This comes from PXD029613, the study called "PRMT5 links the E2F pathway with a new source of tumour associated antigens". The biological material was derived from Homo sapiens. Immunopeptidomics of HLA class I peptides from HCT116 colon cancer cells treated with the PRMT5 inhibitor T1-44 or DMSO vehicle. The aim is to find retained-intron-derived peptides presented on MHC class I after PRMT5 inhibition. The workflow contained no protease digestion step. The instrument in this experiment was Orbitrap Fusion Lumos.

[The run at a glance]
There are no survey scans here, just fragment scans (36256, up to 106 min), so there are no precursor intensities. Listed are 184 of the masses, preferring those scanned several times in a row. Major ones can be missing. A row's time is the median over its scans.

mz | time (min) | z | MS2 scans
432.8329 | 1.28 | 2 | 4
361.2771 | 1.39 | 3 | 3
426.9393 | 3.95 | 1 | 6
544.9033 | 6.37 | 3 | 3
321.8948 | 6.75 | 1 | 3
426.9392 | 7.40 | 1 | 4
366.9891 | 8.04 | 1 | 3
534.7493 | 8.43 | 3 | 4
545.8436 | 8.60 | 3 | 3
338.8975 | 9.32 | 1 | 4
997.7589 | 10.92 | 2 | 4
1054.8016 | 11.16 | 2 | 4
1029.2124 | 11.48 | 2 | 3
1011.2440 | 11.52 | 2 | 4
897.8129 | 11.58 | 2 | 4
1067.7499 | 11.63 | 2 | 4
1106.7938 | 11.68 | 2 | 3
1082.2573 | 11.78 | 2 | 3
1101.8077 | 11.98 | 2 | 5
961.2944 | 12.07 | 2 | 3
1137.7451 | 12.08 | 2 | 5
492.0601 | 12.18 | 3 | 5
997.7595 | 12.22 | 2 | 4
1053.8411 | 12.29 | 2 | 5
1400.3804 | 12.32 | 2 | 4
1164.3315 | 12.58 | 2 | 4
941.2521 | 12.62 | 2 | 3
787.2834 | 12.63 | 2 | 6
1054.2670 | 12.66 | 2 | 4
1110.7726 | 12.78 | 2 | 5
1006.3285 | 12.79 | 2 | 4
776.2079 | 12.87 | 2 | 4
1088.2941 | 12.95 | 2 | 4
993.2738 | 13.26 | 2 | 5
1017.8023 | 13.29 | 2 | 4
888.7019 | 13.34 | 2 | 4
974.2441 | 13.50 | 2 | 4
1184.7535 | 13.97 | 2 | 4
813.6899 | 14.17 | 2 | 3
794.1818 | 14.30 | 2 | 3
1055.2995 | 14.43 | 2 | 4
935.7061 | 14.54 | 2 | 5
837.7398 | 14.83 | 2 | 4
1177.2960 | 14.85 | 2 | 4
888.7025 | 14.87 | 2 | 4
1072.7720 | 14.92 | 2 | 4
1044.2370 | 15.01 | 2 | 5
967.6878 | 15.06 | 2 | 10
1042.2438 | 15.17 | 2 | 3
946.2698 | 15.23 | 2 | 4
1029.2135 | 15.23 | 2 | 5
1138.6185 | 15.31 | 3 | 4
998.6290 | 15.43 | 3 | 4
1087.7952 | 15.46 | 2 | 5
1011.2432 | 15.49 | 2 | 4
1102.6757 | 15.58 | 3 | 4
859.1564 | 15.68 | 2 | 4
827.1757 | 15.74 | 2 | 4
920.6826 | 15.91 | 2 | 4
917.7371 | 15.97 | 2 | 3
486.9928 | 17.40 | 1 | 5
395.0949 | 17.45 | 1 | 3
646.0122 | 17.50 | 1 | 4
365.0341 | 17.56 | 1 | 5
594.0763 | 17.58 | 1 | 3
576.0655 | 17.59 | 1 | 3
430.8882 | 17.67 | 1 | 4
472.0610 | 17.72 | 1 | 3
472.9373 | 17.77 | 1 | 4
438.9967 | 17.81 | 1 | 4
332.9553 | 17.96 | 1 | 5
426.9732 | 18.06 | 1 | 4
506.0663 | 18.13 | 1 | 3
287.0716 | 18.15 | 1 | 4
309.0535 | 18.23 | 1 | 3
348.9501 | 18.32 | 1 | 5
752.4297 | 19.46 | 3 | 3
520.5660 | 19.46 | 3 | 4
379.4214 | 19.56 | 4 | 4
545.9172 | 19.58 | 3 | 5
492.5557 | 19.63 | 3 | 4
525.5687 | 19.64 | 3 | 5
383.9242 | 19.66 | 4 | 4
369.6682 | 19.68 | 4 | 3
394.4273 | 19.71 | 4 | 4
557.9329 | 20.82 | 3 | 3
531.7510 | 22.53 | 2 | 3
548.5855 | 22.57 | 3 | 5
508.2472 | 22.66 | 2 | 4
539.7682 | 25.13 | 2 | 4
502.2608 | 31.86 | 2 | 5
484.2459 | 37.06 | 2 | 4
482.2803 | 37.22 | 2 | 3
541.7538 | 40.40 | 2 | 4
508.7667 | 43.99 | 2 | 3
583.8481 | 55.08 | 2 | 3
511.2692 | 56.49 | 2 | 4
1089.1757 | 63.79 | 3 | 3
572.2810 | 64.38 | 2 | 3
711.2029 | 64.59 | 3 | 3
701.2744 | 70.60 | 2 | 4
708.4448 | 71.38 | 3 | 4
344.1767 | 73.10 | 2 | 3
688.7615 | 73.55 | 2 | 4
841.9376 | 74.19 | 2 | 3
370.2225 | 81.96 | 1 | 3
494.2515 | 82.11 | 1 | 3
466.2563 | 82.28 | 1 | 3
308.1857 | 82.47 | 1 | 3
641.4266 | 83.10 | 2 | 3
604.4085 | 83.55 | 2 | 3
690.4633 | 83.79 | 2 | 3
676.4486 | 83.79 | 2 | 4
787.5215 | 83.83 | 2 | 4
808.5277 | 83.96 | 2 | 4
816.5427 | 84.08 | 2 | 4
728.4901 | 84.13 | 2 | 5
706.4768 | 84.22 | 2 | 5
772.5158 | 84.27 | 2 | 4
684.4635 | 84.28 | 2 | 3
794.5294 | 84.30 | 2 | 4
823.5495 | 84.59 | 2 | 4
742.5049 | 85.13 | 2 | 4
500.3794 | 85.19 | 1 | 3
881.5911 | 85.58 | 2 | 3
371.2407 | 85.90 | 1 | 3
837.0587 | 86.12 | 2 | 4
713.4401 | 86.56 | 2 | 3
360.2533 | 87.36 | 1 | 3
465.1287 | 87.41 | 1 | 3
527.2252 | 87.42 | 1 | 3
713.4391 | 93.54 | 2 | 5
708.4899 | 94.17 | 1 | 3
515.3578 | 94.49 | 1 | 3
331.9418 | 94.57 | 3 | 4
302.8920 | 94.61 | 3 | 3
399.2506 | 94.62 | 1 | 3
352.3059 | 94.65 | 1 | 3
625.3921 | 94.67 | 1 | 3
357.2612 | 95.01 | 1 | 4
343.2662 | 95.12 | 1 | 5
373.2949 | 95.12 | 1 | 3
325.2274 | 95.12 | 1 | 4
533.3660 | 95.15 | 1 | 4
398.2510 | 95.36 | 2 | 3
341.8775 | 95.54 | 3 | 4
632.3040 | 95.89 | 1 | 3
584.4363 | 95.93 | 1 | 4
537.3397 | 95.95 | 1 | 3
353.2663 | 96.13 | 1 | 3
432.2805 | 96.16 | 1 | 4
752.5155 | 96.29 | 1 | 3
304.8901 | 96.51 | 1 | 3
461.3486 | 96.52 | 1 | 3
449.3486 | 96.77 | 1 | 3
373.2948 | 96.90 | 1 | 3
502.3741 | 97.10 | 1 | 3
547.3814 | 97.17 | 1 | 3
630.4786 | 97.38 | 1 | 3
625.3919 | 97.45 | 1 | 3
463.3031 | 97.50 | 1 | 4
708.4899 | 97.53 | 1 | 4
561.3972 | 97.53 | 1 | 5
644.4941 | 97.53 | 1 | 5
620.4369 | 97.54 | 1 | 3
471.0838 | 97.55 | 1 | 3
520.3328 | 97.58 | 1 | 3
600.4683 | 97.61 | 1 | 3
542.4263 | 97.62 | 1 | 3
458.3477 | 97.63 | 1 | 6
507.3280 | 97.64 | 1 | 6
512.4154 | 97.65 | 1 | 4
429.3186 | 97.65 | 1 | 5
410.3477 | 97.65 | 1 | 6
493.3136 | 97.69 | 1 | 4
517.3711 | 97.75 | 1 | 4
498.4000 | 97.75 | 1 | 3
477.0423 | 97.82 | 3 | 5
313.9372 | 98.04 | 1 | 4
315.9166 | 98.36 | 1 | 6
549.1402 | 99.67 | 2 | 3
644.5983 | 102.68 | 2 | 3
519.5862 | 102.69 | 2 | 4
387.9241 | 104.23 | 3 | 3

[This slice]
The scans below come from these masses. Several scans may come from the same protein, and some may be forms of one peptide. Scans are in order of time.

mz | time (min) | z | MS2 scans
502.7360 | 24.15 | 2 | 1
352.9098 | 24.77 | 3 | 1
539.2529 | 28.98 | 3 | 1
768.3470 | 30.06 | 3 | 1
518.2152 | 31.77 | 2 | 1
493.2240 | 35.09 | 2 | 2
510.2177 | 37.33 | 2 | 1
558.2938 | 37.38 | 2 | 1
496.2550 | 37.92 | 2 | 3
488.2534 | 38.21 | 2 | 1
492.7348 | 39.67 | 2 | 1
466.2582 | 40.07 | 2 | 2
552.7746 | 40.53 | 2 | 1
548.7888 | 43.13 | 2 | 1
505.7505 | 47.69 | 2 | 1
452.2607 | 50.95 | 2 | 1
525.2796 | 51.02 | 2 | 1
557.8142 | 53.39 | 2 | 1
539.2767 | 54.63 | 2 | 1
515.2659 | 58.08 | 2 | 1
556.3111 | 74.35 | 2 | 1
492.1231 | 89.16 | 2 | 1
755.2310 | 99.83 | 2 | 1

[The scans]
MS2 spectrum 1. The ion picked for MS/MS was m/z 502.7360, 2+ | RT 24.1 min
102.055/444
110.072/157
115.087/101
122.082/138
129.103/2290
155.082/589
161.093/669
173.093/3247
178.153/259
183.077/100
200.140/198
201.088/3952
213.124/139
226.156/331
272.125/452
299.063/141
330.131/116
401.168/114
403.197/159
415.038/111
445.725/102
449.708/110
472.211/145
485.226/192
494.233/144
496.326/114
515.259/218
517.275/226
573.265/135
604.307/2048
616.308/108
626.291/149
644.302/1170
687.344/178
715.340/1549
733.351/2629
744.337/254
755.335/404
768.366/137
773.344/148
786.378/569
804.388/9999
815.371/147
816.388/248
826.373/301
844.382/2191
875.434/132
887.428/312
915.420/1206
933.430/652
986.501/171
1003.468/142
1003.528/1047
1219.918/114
Ion assignments: 161.093: y2, 517.275: y5, 604.307: y6, 733.351: y7, 804.388: y8, 933.430: y9, 201.088: b2, 272.125: b3, 401.168: b4, 644.302: b6, 715.340: b7, 844.382: b8, 915.420: b9, 786.378: y8-H2O, 183.077: b2-H2O, 626.291: b6-H2O, 826.373: b8-H2O, 173.093: a2, 616.308: a6, 687.344: a7, 816.388: a8, 887.428: a9, 330.131: internal EAE, 102.055: immonium E
Top candidate: AEAESRAEAA (prob. 99%)
Source protein: Major vault protein (MVP, Q14764)

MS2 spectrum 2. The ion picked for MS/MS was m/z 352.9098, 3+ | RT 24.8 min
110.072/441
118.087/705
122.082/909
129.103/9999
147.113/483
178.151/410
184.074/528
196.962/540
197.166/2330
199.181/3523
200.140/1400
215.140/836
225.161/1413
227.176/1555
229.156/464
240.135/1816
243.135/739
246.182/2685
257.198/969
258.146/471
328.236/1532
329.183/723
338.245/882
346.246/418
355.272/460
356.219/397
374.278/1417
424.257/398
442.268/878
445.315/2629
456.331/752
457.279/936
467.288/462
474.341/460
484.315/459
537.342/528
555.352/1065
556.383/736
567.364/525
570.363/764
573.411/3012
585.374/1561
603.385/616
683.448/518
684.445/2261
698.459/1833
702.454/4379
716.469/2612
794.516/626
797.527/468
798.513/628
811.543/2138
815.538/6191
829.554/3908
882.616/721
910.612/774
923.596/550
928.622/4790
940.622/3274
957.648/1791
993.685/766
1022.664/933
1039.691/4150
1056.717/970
Ion assignments: 118.087: y1, 246.182: y2, 374.278: y3, 445.315: y4, 573.411: y5, 702.454: y6, 815.538: y7, 928.622: y8, 355.272: b3, 484.315: b4, 683.448: b6, 811.543: b7, 229.156: y2-NH3, 556.383: y5-NH3, 684.445: y6-H2O, 797.527: y7-H2O, 798.513: y7-NH3, 910.612: y8-H2O, 225.161: b2-NH3, 338.245: b3-NH3, 467.288: b4-NH3, 794.516: b7-NH3, 1056.717: prec, 328.236: internal KAK, 329.183: internal EKA, 356.219: internal LLE, 442.268: internal LEKA, 456.331: internal KAKK, 457.279: internal EKAK
Top candidate: KLLEKAKKV (prob. 99%)
Source protein: Dimethyladenosine transferase (DIMT1, Q9UNQ2)

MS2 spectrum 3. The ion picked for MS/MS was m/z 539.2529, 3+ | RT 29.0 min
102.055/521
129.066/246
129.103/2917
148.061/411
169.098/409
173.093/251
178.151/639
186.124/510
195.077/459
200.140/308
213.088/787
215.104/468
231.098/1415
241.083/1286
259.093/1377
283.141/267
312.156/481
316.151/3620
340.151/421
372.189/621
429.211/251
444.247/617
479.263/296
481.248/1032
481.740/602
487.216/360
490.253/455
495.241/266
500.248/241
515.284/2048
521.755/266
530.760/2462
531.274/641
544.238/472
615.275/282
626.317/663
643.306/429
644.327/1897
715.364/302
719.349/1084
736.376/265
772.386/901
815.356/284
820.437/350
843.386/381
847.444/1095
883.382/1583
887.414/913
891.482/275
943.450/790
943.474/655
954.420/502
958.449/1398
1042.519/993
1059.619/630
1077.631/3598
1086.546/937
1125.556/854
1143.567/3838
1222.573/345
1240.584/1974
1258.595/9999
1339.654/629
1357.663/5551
Ion assignments: 148.061: y1, 316.151: y3, 444.247: y4, 515.284: y5, 644.327: y6, 715.364: y7, 772.386: y8, 887.414: y9, 958.449: y10, 1086.546: y11, 1143.567: y12, 1258.595: y13, 1357.663: y14, 259.093: b2, 626.317: y6-H2O, 1125.556: y12-H2O, 1240.584: y13-H2O, 1339.654: y14-H2O, 241.083: b2-H2O, 340.151: b3-H2O, 883.382: b9-H2O, 954.420: b10-H2O, 102.055: a1, 231.098: a2, 129.066: internal GA, 169.098: internal PA, 186.124: internal GK, 200.140: internal KA, 215.104: internal VD, 372.189: internal DGKA
Top candidate: EEVDGKADGAEAKPAE (prob. 99%)
Source protein: Myosin-9 (MYH9, P35579)

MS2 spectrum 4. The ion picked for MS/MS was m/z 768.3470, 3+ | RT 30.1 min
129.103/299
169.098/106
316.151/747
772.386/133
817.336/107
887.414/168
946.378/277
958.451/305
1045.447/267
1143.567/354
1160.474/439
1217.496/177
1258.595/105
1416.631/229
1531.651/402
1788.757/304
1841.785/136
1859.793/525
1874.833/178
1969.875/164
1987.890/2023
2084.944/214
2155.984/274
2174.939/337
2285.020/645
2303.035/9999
Compared with scan 3, this peptide measures about 687.28 Da heavier. Shared peaks include that scan's y3, y8, y9, y10, y12 and y13. Shifted by that mass: that scan's b2 to 946.378 (b10 here).
Ion assignments: 316.151: y3, 772.386: y8, 887.414: y9, 958.451: y10, 1143.567: y12, 1258.595: y13, 1874.833: y19, 2174.939: y23, 817.336: b9, 946.378: b10, 1045.447: b11, 1160.474: b12, 1217.496: b13, 1416.631: b15, 1531.651: b16, 1788.757: b19, 1859.793: b20, 1987.890: b21, 2084.944: b22, 2155.984: b23, 169.098: b2-NH3, 1841.785: b20-H2O, 1969.875: b21-H2O, 2303.035: prec
Top candidate: KGAGDGSDEEVDGKADGAEAKPAE (prob. 99%)
Source protein: Myosin-9 (MYH9, P35579)

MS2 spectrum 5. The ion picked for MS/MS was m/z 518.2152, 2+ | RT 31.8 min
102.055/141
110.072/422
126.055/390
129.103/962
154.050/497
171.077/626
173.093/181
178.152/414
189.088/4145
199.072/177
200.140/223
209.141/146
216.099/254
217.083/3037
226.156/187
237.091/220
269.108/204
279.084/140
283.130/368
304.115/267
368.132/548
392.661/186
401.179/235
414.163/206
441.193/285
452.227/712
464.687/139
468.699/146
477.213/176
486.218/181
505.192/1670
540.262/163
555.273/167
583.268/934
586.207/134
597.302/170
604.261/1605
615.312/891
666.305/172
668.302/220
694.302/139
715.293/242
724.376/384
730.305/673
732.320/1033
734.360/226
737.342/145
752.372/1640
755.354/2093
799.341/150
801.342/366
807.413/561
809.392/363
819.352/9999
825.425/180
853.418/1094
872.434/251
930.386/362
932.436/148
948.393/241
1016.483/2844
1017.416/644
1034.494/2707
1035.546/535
Ion assignments: 237.091: y2, 368.132: y3, 505.192: y4, 604.261: y5, 732.320: y6, 819.352: y7, 948.393: y8, 217.083: b2, 304.115: b3, 668.302: b6, 799.341: b7, 173.093: y2-CH4SO, 441.193: y4-CH4SO, 540.262: y5-CH4SO, 715.293: y6-NH3, 755.354: y7-CH4SO, 801.342: y7-H2O, 401.179: y7-H2O 2+, 930.386: y8-H2O, 199.072: b2-H2O, 414.163: b4-H2O, 464.687: b8-H2O 2+, 189.088: a2, 486.218: prec-CH4SO 2+, 216.099: internal SQ, 269.108: internal HM, 279.084: internal MM(+15.99), 452.227: internal SQVH, 102.055: immonium E, 110.072: immonium H
Top candidate: SESQVHMM(+15.99)A (prob. 98%)
Source protein: A-kinase anchor protein 12 (AKAP12, Q02952)

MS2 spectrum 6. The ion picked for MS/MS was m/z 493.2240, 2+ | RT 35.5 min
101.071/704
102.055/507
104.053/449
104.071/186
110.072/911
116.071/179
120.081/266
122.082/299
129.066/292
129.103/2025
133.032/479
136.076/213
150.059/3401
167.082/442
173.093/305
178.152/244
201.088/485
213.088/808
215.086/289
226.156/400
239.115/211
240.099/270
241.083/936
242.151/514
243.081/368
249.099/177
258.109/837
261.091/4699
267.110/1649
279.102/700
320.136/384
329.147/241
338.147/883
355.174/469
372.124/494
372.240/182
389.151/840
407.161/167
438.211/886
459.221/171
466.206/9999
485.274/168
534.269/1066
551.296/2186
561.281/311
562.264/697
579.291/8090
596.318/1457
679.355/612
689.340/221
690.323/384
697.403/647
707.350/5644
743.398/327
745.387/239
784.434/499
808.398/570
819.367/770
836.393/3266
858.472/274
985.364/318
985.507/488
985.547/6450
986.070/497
Ion assignments: 150.059: y1, 279.102: y2, 407.161: y3, 267.110: b2, 338.147: b3, 466.206: b4, 579.291: b5, 707.350: b6, 836.393: b7, 261.091: y2-H2O, 389.151: y3-H2O, 249.099: b2-H2O, 320.136: b3-H2O, 561.281: b5-H2O, 562.264: b5-NH3, 689.340: b6-H2O, 690.323: b6-NH3, 819.367: b7-NH3, 239.115: a2, 438.211: a4, 551.296: a5, 679.355: a6, 808.398: a7, 173.093: internal EA-CO, 201.088: internal EA, 240.099: internal QE-H2O, 242.151: internal QI, 258.109: internal QE, 329.147: internal EAQ, 101.071: immonium Q, 102.055: immonium E, 104.053: immonium M, 110.072: immonium H
Top candidate: HEAQIQEM (prob. 99%)
Source protein: Myosin-9 (MYH9, P35579)

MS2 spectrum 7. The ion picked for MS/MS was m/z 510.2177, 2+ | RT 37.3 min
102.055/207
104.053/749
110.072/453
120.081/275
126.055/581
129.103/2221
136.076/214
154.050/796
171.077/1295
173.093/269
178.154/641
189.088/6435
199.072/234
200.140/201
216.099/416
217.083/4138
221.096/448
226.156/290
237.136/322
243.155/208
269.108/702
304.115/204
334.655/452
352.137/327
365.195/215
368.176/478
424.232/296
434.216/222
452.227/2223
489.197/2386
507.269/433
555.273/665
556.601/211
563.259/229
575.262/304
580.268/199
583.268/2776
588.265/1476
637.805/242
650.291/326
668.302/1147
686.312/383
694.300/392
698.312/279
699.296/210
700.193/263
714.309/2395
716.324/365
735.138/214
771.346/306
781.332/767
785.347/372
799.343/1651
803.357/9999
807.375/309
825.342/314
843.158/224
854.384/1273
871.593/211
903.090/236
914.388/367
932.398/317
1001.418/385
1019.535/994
Against scan 5, the neutral mass is about 16.00 Da lighter. Shared peaks include that scan's b2, b3, b6 and b7. Shifted by that mass: that scan's y2 to 221.096, y3 to 352.137, y4 to 489.197, y5 to 588.265, y6 to 716.324.
Ion assignments: 221.096: y2, 352.137: y3, 489.197: y4, 588.265: y5, 716.324: y6, 803.357: y7, 932.398: y8, 217.083: b2, 304.115: b3, 668.302: b6, 334.655: b6 2+, 799.343: b7, 699.296: y6-NH3, 785.347: y7-H2O, 914.388: y8-H2O, 199.072: b2-H2O, 650.291: b6-H2O, 781.332: b7-H2O, 189.088: a2, 771.346: a7, 216.099: internal SQ, 237.136: internal VH, 269.108: internal HM, 365.195: internal QVH, 368.176: internal VHM, 452.227: internal SQVH, 102.055: immonium E, 104.053: immonium M, 110.072: immonium H
Top candidate: SESQVHMMA (prob. 99%)
Source protein: A-kinase anchor protein 12 (AKAP12, Q02952)

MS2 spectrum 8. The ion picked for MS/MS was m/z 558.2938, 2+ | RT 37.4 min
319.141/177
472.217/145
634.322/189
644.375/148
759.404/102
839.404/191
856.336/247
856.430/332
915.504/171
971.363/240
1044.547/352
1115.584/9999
Ion assignments: 644.375: y6, 759.404: y7, 915.504: y8, 1044.547: y9, 472.217: b4, 856.430: b7, 839.404: b7-NH3, 1115.584: prec
Top candidate: AERDLRDIGA (prob. 90%)
Source protein: Protein strawberry notch homolog 1 (SBNO1, A3KN83)

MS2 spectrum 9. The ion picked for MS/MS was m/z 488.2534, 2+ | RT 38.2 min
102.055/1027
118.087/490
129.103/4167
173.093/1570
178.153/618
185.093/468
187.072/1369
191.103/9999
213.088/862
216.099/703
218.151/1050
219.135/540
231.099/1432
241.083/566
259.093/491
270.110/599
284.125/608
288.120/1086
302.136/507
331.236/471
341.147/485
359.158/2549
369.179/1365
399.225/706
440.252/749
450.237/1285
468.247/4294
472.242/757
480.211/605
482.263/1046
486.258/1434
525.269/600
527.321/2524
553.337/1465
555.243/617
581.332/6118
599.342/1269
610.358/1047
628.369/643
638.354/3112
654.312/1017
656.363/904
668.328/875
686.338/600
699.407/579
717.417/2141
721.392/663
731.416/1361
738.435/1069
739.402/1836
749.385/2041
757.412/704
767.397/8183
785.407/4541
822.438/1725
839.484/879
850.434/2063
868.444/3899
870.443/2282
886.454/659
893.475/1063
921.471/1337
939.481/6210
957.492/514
Ion assignments: 191.103: y2, 717.417: y7, 259.093: b2, 486.258: b4, 599.342: b5, 656.363: b6, 785.407: b7, 886.454: b8, 173.093: y2-H2O, 302.136: y3-H2O, 359.158: y4-H2O, 472.242: y5-H2O, 699.407: y7-H2O, 241.083: b2-H2O, 369.179: b3-H2O, 468.247: b4-H2O, 581.332: b5-H2O, 638.354: b6-H2O, 767.397: b7-H2O, 868.444: b8-H2O, 102.055: a1, 231.099: a2, 628.369: a6, 757.412: a7, 187.072: internal GE, 270.110: internal GET-H2O, 288.120: internal GET, 399.225: internal VLGE
Top candidate: EEKVLGETA (prob. 99%)
Source protein: A-kinase anchor protein 12 (AKAP12, Q02952)

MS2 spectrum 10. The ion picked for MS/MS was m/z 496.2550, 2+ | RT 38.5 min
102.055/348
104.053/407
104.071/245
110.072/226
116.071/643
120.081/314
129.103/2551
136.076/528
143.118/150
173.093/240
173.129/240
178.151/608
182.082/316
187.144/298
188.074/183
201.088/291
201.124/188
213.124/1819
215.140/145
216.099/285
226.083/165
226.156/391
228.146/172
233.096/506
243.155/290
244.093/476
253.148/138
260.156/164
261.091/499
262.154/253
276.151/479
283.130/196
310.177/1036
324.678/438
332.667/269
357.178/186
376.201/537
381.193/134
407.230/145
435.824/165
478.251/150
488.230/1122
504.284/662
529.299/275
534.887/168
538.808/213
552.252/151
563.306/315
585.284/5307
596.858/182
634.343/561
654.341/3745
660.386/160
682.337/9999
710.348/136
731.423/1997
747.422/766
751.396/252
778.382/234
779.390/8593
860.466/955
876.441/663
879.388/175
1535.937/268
Ion assignments: 116.071: y1, 213.124: y2, 310.177: y3, 407.230: y4, 504.284: y5, 488.230: b4, 585.284: b5, 682.337: b6, 779.390: b7, 876.441: b8, 332.667: b6-H2O 2+, 381.193: b7-H2O 2+, 654.341: a6, 751.396: a7, 104.053: immonium M
Top candidate: RPM(+15.99)SPPPPP (prob. 99%)
Source protein: Neurogenic locus notch homolog protein 3 (NOTCH3, Q9UM47)

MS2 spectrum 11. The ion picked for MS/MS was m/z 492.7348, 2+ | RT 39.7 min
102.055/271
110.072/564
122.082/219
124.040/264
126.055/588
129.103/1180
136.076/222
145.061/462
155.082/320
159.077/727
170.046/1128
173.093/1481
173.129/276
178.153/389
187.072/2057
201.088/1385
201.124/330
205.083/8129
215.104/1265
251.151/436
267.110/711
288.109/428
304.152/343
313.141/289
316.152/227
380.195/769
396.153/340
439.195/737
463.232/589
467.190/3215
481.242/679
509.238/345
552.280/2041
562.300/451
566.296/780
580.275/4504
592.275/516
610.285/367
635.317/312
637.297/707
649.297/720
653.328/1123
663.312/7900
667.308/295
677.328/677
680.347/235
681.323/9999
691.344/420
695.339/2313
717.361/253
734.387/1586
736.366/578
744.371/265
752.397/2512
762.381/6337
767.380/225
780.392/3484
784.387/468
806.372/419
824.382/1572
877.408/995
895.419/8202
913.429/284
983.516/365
Ion assignments: 205.083: y2, 304.152: y3, 784.387: y7, 913.429: y8, 201.088: b2, 467.190: b4, 580.275: b5, 681.323: b6, 780.392: b7, 895.419: b8, 187.072: y2-H2O, 663.312: b6-H2O, 762.381: b7-H2O, 877.408: b8-H2O, 173.093: a2, 439.195: a4, 552.280: a5, 653.328: a6, 752.397: a7, 173.129: internal TV-CO, 201.124: internal TV, 215.104: internal VD, 251.151: internal HL, 267.110: internal EH, 316.152: internal TVD, 380.195: internal EHL, 396.153: internal EEH, 481.242: internal EHLT, 509.238: internal EEHL, 102.055: immonium E, 110.072: immonium H
Top candidate: AEEHLTVDA (prob. 99%)
Source protein: ADP-sugar pyrophosphatase (NUDT5, Q9UKK9)

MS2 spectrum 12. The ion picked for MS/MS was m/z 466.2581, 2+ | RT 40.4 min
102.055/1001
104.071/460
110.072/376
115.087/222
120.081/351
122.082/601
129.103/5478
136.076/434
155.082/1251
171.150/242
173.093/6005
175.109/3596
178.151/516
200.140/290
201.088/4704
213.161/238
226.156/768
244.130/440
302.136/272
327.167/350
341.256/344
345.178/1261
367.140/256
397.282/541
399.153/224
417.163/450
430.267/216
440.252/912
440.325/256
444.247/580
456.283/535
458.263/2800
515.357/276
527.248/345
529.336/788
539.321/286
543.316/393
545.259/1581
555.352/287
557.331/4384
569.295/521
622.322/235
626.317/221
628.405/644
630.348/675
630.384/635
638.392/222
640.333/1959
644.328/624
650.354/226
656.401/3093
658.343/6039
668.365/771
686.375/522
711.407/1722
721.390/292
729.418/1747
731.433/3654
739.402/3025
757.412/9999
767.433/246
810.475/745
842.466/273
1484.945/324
Ion assignments: 175.109: y2, 515.357: y5, 630.384: y6, 731.433: y7, 201.088: b2, 302.136: b3, 417.163: b4, 545.259: b5, 658.343: b6, 757.412: b7, 842.466: y8-H2O, 399.153: b4-H2O, 527.248: b5-H2O, 640.333: b6-H2O, 739.402: b7-H2O, 173.093: a2, 630.348: a6, 729.418: a7, 213.161: internal IV, 244.130: internal DK, 327.167: internal TDK-H2O, 341.256: internal KIV, 345.178: internal TDK, 440.325: internal KIVV, 456.283: internal DKIV, 458.263: internal TDKI, 102.055: immonium E
Top candidate: AETDKIVVG (prob. 99%)
Source protein: Protein numb homolog (NUMB, P49757)

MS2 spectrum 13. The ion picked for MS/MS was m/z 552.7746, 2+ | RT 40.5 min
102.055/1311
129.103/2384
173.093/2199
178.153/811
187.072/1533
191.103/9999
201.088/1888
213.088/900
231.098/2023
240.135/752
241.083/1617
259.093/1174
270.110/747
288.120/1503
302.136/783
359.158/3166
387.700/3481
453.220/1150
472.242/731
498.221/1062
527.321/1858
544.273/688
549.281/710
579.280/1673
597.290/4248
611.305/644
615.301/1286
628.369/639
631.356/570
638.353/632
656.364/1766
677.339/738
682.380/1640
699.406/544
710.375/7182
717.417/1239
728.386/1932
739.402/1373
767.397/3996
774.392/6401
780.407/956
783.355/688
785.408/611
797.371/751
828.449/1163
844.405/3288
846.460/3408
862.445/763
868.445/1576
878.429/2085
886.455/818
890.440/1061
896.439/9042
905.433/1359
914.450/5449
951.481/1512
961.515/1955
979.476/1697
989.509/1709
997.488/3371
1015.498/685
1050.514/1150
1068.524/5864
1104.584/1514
Relative to scan 9, the neutral mass is about 129.04 Da heavier. Recurring here: that scan's b2, y2 and y7. Shifted by that mass: that scan's b4 to 615.301 (b5 here), b5 to 728.386 (b6 here), b6 to 785.408 (b7 here), b7 to 914.450 (b8 here), b8 to 1015.498 (b9 here).
Ion assignments: 191.103: y2, 717.417: y7, 846.460: y8, 259.093: b2, 615.301: b5, 728.386: b6, 785.408: b7, 914.450: b8, 1015.498: b9, 173.093: y2-H2O, 302.136: y3-H2O, 359.158: y4-H2O, 472.242: y5-H2O, 699.406: y7-H2O, 828.449: y8-H2O, 241.083: b2-H2O, 498.221: b4-H2O, 597.290: b5-H2O, 710.375: b6-H2O, 767.397: b7-H2O, 896.439: b8-H2O, 997.488: b9-H2O, 102.055: a1, 231.098: a2, 886.455: a8, 187.072: internal GE, 270.110: internal GET-H2O, 288.120: internal GET
Top candidate: EEEKVLGETA (prob. 99%)
Source protein: A-kinase anchor protein 12 (AKAP12, Q02952)
Probable co-eluting peptide: AEMPQNYRP (2+, m/z 553.26): 201.088: b2, 549.281: y4, 677.339: y5, 774.392: y6, 905.433: y7

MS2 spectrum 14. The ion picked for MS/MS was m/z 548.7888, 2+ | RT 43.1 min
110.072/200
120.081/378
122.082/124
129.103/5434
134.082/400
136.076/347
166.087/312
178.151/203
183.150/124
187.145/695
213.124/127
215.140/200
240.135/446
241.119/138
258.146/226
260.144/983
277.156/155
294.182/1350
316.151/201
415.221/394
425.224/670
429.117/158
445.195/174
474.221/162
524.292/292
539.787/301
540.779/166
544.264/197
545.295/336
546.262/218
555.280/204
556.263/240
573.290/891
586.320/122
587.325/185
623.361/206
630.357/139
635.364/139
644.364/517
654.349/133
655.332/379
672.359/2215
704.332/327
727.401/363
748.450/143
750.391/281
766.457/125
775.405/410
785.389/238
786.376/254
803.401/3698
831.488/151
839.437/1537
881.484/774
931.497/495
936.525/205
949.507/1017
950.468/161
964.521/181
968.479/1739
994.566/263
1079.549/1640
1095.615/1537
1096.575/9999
Ion assignments: 166.087: y1, 294.182: y2, 425.224: y3, 524.292: y4, 623.361: y5, 839.437: y7, 968.479: y8, 258.146: b2, 474.221: b4, 573.290: b5, 672.359: b6, 803.401: b7, 931.497: b8, 277.156: y2-NH3, 950.468: y8-H2O, 240.135: b2-H2O, 241.119: b2-NH3, 555.280: b5-H2O, 556.263: b5-NH3, 654.349: b6-H2O, 655.332: b6-NH3, 785.389: b7-H2O, 786.376: b7-NH3, 545.295: a5, 644.364: a6, 775.405: a7, 539.787: prec-H2O 2+, 1096.575: prec, 316.151: internal SEV, 415.221: internal SEVV, 445.195: internal ESEV, 120.081: immonium F
Top candidate: KESEVVMKF (prob. 99%)
Source protein: ATP-binding cassette sub-family F member 3 (ABCF3, Q9NUQ8)

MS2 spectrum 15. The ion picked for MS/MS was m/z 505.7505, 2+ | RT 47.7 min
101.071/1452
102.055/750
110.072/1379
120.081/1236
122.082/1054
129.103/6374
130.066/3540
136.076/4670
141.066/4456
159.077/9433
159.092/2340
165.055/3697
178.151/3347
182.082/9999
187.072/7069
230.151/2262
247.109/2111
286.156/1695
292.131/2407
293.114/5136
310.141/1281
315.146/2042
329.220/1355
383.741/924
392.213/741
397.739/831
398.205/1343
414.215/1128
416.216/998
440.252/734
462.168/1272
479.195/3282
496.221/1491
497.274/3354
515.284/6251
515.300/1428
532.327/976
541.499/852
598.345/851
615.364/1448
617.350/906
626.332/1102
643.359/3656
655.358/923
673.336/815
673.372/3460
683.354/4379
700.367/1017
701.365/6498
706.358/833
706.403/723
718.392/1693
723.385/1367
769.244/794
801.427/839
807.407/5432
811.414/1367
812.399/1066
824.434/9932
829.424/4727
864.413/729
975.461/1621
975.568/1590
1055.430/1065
Ion assignments: 182.082: y1, 310.141: y2, 496.221: y3, 723.385: y5, 824.434: y6, 187.072: b2, 416.216: b4, 515.284: b5, 701.365: b6, 829.424: b7, 292.131: y2-H2O, 293.114: y2-NH3, 479.195: y3-NH3, 706.358: y5-NH3, 807.407: y6-NH3, 398.205: b4-H2O, 497.274: b5-H2O, 683.354: b6-H2O, 811.414: b7-H2O, 812.399: b7-NH3, 159.077: a2, 673.372: a6, 801.427: a7, 230.151: internal TK, 286.156: internal VW, 315.146: internal WQ, 329.220: internal TKV, 414.215: internal VWQ, 515.300: internal TKVW, 101.071: immonium Q, 102.055: immonium E, 136.076: immonium Y, 159.092: immonium W
Top candidate: GETKVWQY (prob. 99%)
Source protein: Nucleolar GTP-binding protein 2 (GNL2, Q13823)

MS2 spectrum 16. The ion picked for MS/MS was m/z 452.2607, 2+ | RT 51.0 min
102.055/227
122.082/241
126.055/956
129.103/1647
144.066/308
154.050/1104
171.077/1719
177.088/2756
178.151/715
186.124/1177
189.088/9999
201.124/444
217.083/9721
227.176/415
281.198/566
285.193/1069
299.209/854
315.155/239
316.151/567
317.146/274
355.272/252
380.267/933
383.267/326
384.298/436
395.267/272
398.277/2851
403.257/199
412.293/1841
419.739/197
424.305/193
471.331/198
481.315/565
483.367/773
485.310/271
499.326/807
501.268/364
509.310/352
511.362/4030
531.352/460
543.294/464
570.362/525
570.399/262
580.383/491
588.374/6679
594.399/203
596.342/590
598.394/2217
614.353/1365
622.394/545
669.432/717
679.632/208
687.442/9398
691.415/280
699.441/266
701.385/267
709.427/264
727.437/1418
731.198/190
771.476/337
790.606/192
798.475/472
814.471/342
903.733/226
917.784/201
Ion assignments: 177.088: y2, 403.257: y4, 531.352: y5, 588.374: y6, 687.442: y7, 217.083: b2, 316.151: b3, 501.268: b5, 614.353: b6, 727.437: b7, 814.471: b8, 570.362: y6-H2O, 669.432: y7-H2O, 798.475: y8-H2O, 596.342: b6-H2O, 709.427: b7-H2O, 189.088: a2, 699.441: a7, 186.124: internal GK, 201.124: internal LS, 227.176: internal LL, 285.193: internal VGK, 299.209: internal GKL, 355.272: internal KLL, 398.277: internal VGKL, 412.293: internal GKLL, 102.055: immonium E
Top candidate: SEVGKLLSA (prob. 99%)
Source protein: WD repeat-containing protein 54 (WDR54, Q9H977)

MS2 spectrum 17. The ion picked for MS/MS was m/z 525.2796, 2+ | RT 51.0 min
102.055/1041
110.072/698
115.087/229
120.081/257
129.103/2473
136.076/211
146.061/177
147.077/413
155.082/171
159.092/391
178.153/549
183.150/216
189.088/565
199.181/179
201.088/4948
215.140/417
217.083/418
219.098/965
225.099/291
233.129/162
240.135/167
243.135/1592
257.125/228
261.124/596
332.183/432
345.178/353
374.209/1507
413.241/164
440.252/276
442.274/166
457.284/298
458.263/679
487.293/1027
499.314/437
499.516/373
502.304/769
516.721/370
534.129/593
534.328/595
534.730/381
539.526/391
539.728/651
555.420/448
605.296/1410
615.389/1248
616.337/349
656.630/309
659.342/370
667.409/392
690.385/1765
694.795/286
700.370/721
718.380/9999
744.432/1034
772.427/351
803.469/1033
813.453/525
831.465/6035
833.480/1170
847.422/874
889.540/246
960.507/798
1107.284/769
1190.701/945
Ion assignments: 219.098: y2, 332.183: y3, 833.480: y7, 217.083: b2, 345.178: b3, 605.296: b5, 718.380: b6, 831.465: b7, 960.507: b8, 201.088: y2-H2O, 700.370: b6-H2O, 813.453: b7-H2O, 189.088: a2, 690.385: a6, 803.469: a7, 215.140: internal LE-CO, 233.129: internal PY-CO, 243.135: internal LE, 261.124: internal PY, 374.209: internal PYI, 487.293: internal PYIL, 502.304: internal KPYI, 616.337: internal PYILE, 102.055: immonium E, 136.076: immonium Y
Top candidate: SEKPYILEA (prob. 99%)
Source protein: Armadillo repeat-containing X-linked protein 3 (ARMCX3, Q9UH62)

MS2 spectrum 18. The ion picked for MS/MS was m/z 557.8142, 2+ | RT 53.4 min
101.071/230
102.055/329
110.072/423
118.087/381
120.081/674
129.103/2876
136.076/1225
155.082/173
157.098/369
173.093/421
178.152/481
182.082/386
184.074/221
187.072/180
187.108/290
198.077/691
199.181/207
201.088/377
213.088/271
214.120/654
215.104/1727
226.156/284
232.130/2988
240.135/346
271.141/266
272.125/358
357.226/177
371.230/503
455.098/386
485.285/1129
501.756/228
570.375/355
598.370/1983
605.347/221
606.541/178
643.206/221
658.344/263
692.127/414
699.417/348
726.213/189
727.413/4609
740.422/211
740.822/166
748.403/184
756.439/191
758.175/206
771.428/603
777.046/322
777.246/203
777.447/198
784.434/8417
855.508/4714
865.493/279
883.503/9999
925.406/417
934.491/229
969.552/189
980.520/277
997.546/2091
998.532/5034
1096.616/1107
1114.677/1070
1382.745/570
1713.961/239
Ion assignments: 118.087: y1, 232.130: y2, 357.226: b3, 485.285: b4, 598.370: b5, 727.413: b6, 784.434: b7, 883.503: b8, 997.546: b9, 214.120: y2-H2O, 215.104: y2-NH3, 865.493: b8-H2O, 980.520: b9-NH3, 570.375: a5, 699.417: a6, 756.439: a7, 855.508: a8, 969.552: a9, 129.103: internal GV-CO, 157.098: internal GV, 187.072: internal EG, 271.141: internal GVN, 101.071: immonium Q, 102.055: immonium E
Top candidate: RLSQLEGVNV (prob. 99%)
Source protein: Vacuolar protein sorting-associated protein 35 (VPS35, Q96QK1)

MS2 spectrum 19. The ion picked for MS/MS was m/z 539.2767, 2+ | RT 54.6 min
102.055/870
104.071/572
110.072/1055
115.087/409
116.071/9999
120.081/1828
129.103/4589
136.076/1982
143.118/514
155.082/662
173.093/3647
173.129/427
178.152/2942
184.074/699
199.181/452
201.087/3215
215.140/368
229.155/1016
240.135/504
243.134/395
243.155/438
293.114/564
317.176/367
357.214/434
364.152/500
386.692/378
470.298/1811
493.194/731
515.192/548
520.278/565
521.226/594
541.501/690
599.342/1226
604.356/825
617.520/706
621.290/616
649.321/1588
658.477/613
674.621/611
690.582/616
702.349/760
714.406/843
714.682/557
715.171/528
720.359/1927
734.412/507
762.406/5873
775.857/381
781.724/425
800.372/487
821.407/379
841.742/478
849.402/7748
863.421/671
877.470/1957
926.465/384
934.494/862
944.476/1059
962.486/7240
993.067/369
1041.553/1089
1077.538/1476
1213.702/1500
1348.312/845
Ion assignments: 116.071: y1, 229.155: y2, 714.406: y6, 877.470: y7, 201.087: b2, 364.152: b3, 493.194: b4, 621.290: b5, 720.359: b6, 849.402: b7, 962.486: b8, 702.349: b6-H2O, 944.476: b8-H2O, 173.093: a2, 821.407: a7, 934.494: a8, 215.140: internal EL-CO, 243.134: internal EL, 293.114: internal EY, 357.214: internal EKV, 470.298: internal KVEL, 520.278: internal YEKV, 102.055: immonium E, 136.076: immonium Y
Top candidate: AEYEKVELP (prob. 99%)
Source protein: A-kinase anchor protein 12 (AKAP12, Q02952)

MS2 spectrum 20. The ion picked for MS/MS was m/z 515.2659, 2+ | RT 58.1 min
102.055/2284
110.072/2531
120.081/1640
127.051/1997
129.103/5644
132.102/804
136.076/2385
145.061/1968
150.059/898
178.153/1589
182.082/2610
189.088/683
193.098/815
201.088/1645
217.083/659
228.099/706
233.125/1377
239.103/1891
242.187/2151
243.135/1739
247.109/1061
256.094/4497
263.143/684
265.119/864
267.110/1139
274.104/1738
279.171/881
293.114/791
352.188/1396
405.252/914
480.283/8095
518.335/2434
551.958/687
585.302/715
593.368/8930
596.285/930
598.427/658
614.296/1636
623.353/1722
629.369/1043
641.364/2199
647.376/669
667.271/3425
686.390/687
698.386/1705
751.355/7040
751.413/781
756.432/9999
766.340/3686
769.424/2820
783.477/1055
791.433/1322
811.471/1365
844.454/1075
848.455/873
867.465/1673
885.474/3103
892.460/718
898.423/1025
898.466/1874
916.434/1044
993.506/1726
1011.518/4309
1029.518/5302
Ion assignments: 182.082: y1, 239.103: y2, 352.188: y3, 480.283: y4, 593.368: y5, 756.432: y6, 885.474: y7, 145.061: b2, 274.104: b3, 791.433: b7, 848.455: b8, 867.465: y7-H2O, 127.051: b2-H2O, 256.094: b3-H2O, 405.252: internal YLK, 518.335: internal YLKL, 102.055: immonium E, 136.076: immonium Y
Top candidate: GSEYLKLGY (prob. 99%)
Source protein: Eukaryotic translation initiation factor 3 subunit D (EIF3D, O15371)

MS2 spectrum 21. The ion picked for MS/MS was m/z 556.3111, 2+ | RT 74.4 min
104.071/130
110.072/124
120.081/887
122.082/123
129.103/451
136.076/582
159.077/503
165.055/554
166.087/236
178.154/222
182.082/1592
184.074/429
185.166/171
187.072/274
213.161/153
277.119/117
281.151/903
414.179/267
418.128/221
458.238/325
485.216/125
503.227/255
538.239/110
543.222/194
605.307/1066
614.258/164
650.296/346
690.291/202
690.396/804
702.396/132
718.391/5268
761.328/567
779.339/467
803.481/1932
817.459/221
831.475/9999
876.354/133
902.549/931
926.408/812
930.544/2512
Ion assignments: 182.082: y1, 281.151: y2, 458.238: b4, 605.307: b5, 718.391: b6, 831.475: b7, 930.544: b8, 690.396: a6, 803.481: a7, 902.549: a8, 185.166: internal LV-CO, 213.161: internal LV, 120.081: immonium F, 136.076: immonium Y
Top candidate: VRSDFLLVY (prob. 99%)
Source protein: Translation initiation factor eIF2B subunit epsilon (EIF2B5, Q13144)

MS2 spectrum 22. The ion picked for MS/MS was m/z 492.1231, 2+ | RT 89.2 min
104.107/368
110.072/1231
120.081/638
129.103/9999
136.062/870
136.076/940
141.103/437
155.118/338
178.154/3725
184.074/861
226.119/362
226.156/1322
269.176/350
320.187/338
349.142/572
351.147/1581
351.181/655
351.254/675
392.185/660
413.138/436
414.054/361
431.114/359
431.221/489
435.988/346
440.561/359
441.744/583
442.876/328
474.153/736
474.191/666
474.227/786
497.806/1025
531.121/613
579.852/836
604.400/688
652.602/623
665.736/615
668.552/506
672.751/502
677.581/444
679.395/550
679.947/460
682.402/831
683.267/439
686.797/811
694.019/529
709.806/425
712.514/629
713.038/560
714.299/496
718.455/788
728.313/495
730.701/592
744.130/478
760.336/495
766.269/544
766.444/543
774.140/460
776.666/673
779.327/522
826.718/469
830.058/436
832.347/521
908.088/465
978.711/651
Ion assignments: -
Top candidate: not identified

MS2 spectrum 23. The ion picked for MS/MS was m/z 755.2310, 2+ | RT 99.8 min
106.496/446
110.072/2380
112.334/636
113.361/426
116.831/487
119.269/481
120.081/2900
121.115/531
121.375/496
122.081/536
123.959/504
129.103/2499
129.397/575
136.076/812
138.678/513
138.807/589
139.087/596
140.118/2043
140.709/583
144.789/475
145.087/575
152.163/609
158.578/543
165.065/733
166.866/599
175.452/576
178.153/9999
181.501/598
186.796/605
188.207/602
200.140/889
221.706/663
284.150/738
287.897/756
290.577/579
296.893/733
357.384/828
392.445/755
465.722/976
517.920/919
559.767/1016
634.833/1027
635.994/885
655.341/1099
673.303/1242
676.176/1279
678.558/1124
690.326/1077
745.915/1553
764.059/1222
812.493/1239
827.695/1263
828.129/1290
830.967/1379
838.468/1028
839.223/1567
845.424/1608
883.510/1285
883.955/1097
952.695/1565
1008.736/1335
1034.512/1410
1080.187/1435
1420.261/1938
Ion assignments: -
Top candidate: unknown

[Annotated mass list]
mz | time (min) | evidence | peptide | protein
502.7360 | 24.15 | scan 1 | AEAESRAEAA | MVP
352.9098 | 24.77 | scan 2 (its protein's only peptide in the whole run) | KLLEKAKKV | DIMT1 (rests on one peptide)
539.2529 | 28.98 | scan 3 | EEVDGKADGAEAKPAE | MYH9
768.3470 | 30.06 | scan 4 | KGAGDGSDEEVDGKADGAEAKPAE | MYH9
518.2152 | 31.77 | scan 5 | SESQVHMM(+15.99)A | AKAP12
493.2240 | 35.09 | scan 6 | HEAQIQEM | MYH9
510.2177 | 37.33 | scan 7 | SESQVHMMA | AKAP12
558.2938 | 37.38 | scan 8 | AERDLRDIGA | SBNO1
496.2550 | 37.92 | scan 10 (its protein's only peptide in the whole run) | RPM(+15.99)SPPPPP | NOTCH3 (rests on one peptide)
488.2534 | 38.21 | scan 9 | EEKVLGETA | AKAP12
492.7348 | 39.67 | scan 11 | AEEHLTVDA | NUDT5
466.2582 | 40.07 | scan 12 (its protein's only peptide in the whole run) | AETDKIVVG | NUMB (rests on one peptide)
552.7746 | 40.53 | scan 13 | EEEKVLGETA | AKAP12
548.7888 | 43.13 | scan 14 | KESEVVMKF | ABCF3
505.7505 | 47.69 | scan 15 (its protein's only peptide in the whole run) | GETKVWQY | GNL2 (rests on one peptide)
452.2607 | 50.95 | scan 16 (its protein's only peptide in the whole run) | SEVGKLLSA | WDR54 (rests on one peptide)
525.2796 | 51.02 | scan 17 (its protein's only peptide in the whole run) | SEKPYILEA | ARMCX3 (rests on one peptide)
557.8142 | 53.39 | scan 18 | RLSQLEGVNV | VPS35
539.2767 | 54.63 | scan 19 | AEYEKVELP | AKAP12
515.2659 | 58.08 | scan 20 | GSEYLKLGY | EIF3D
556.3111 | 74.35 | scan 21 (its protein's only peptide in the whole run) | VRSDFLLVY | EIF2B5 (rests on one peptide)
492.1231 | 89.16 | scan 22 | unknown | -
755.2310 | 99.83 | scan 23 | unknown | -

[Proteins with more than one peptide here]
- Scans 3, 4 and 6: 3 peptides of Myosin-9 (MYH9, P35579). These scans cover residues 1183-1190 and 1937-1960 of its 1960 residues.
- Scans 5, 7, 9, 13 and 19: 4 peptides of A-kinase anchor protein 12 (AKAP12, Q02952). These scans cover residues 372-380, 885-893 and 1426-1435 of its 1782 residues.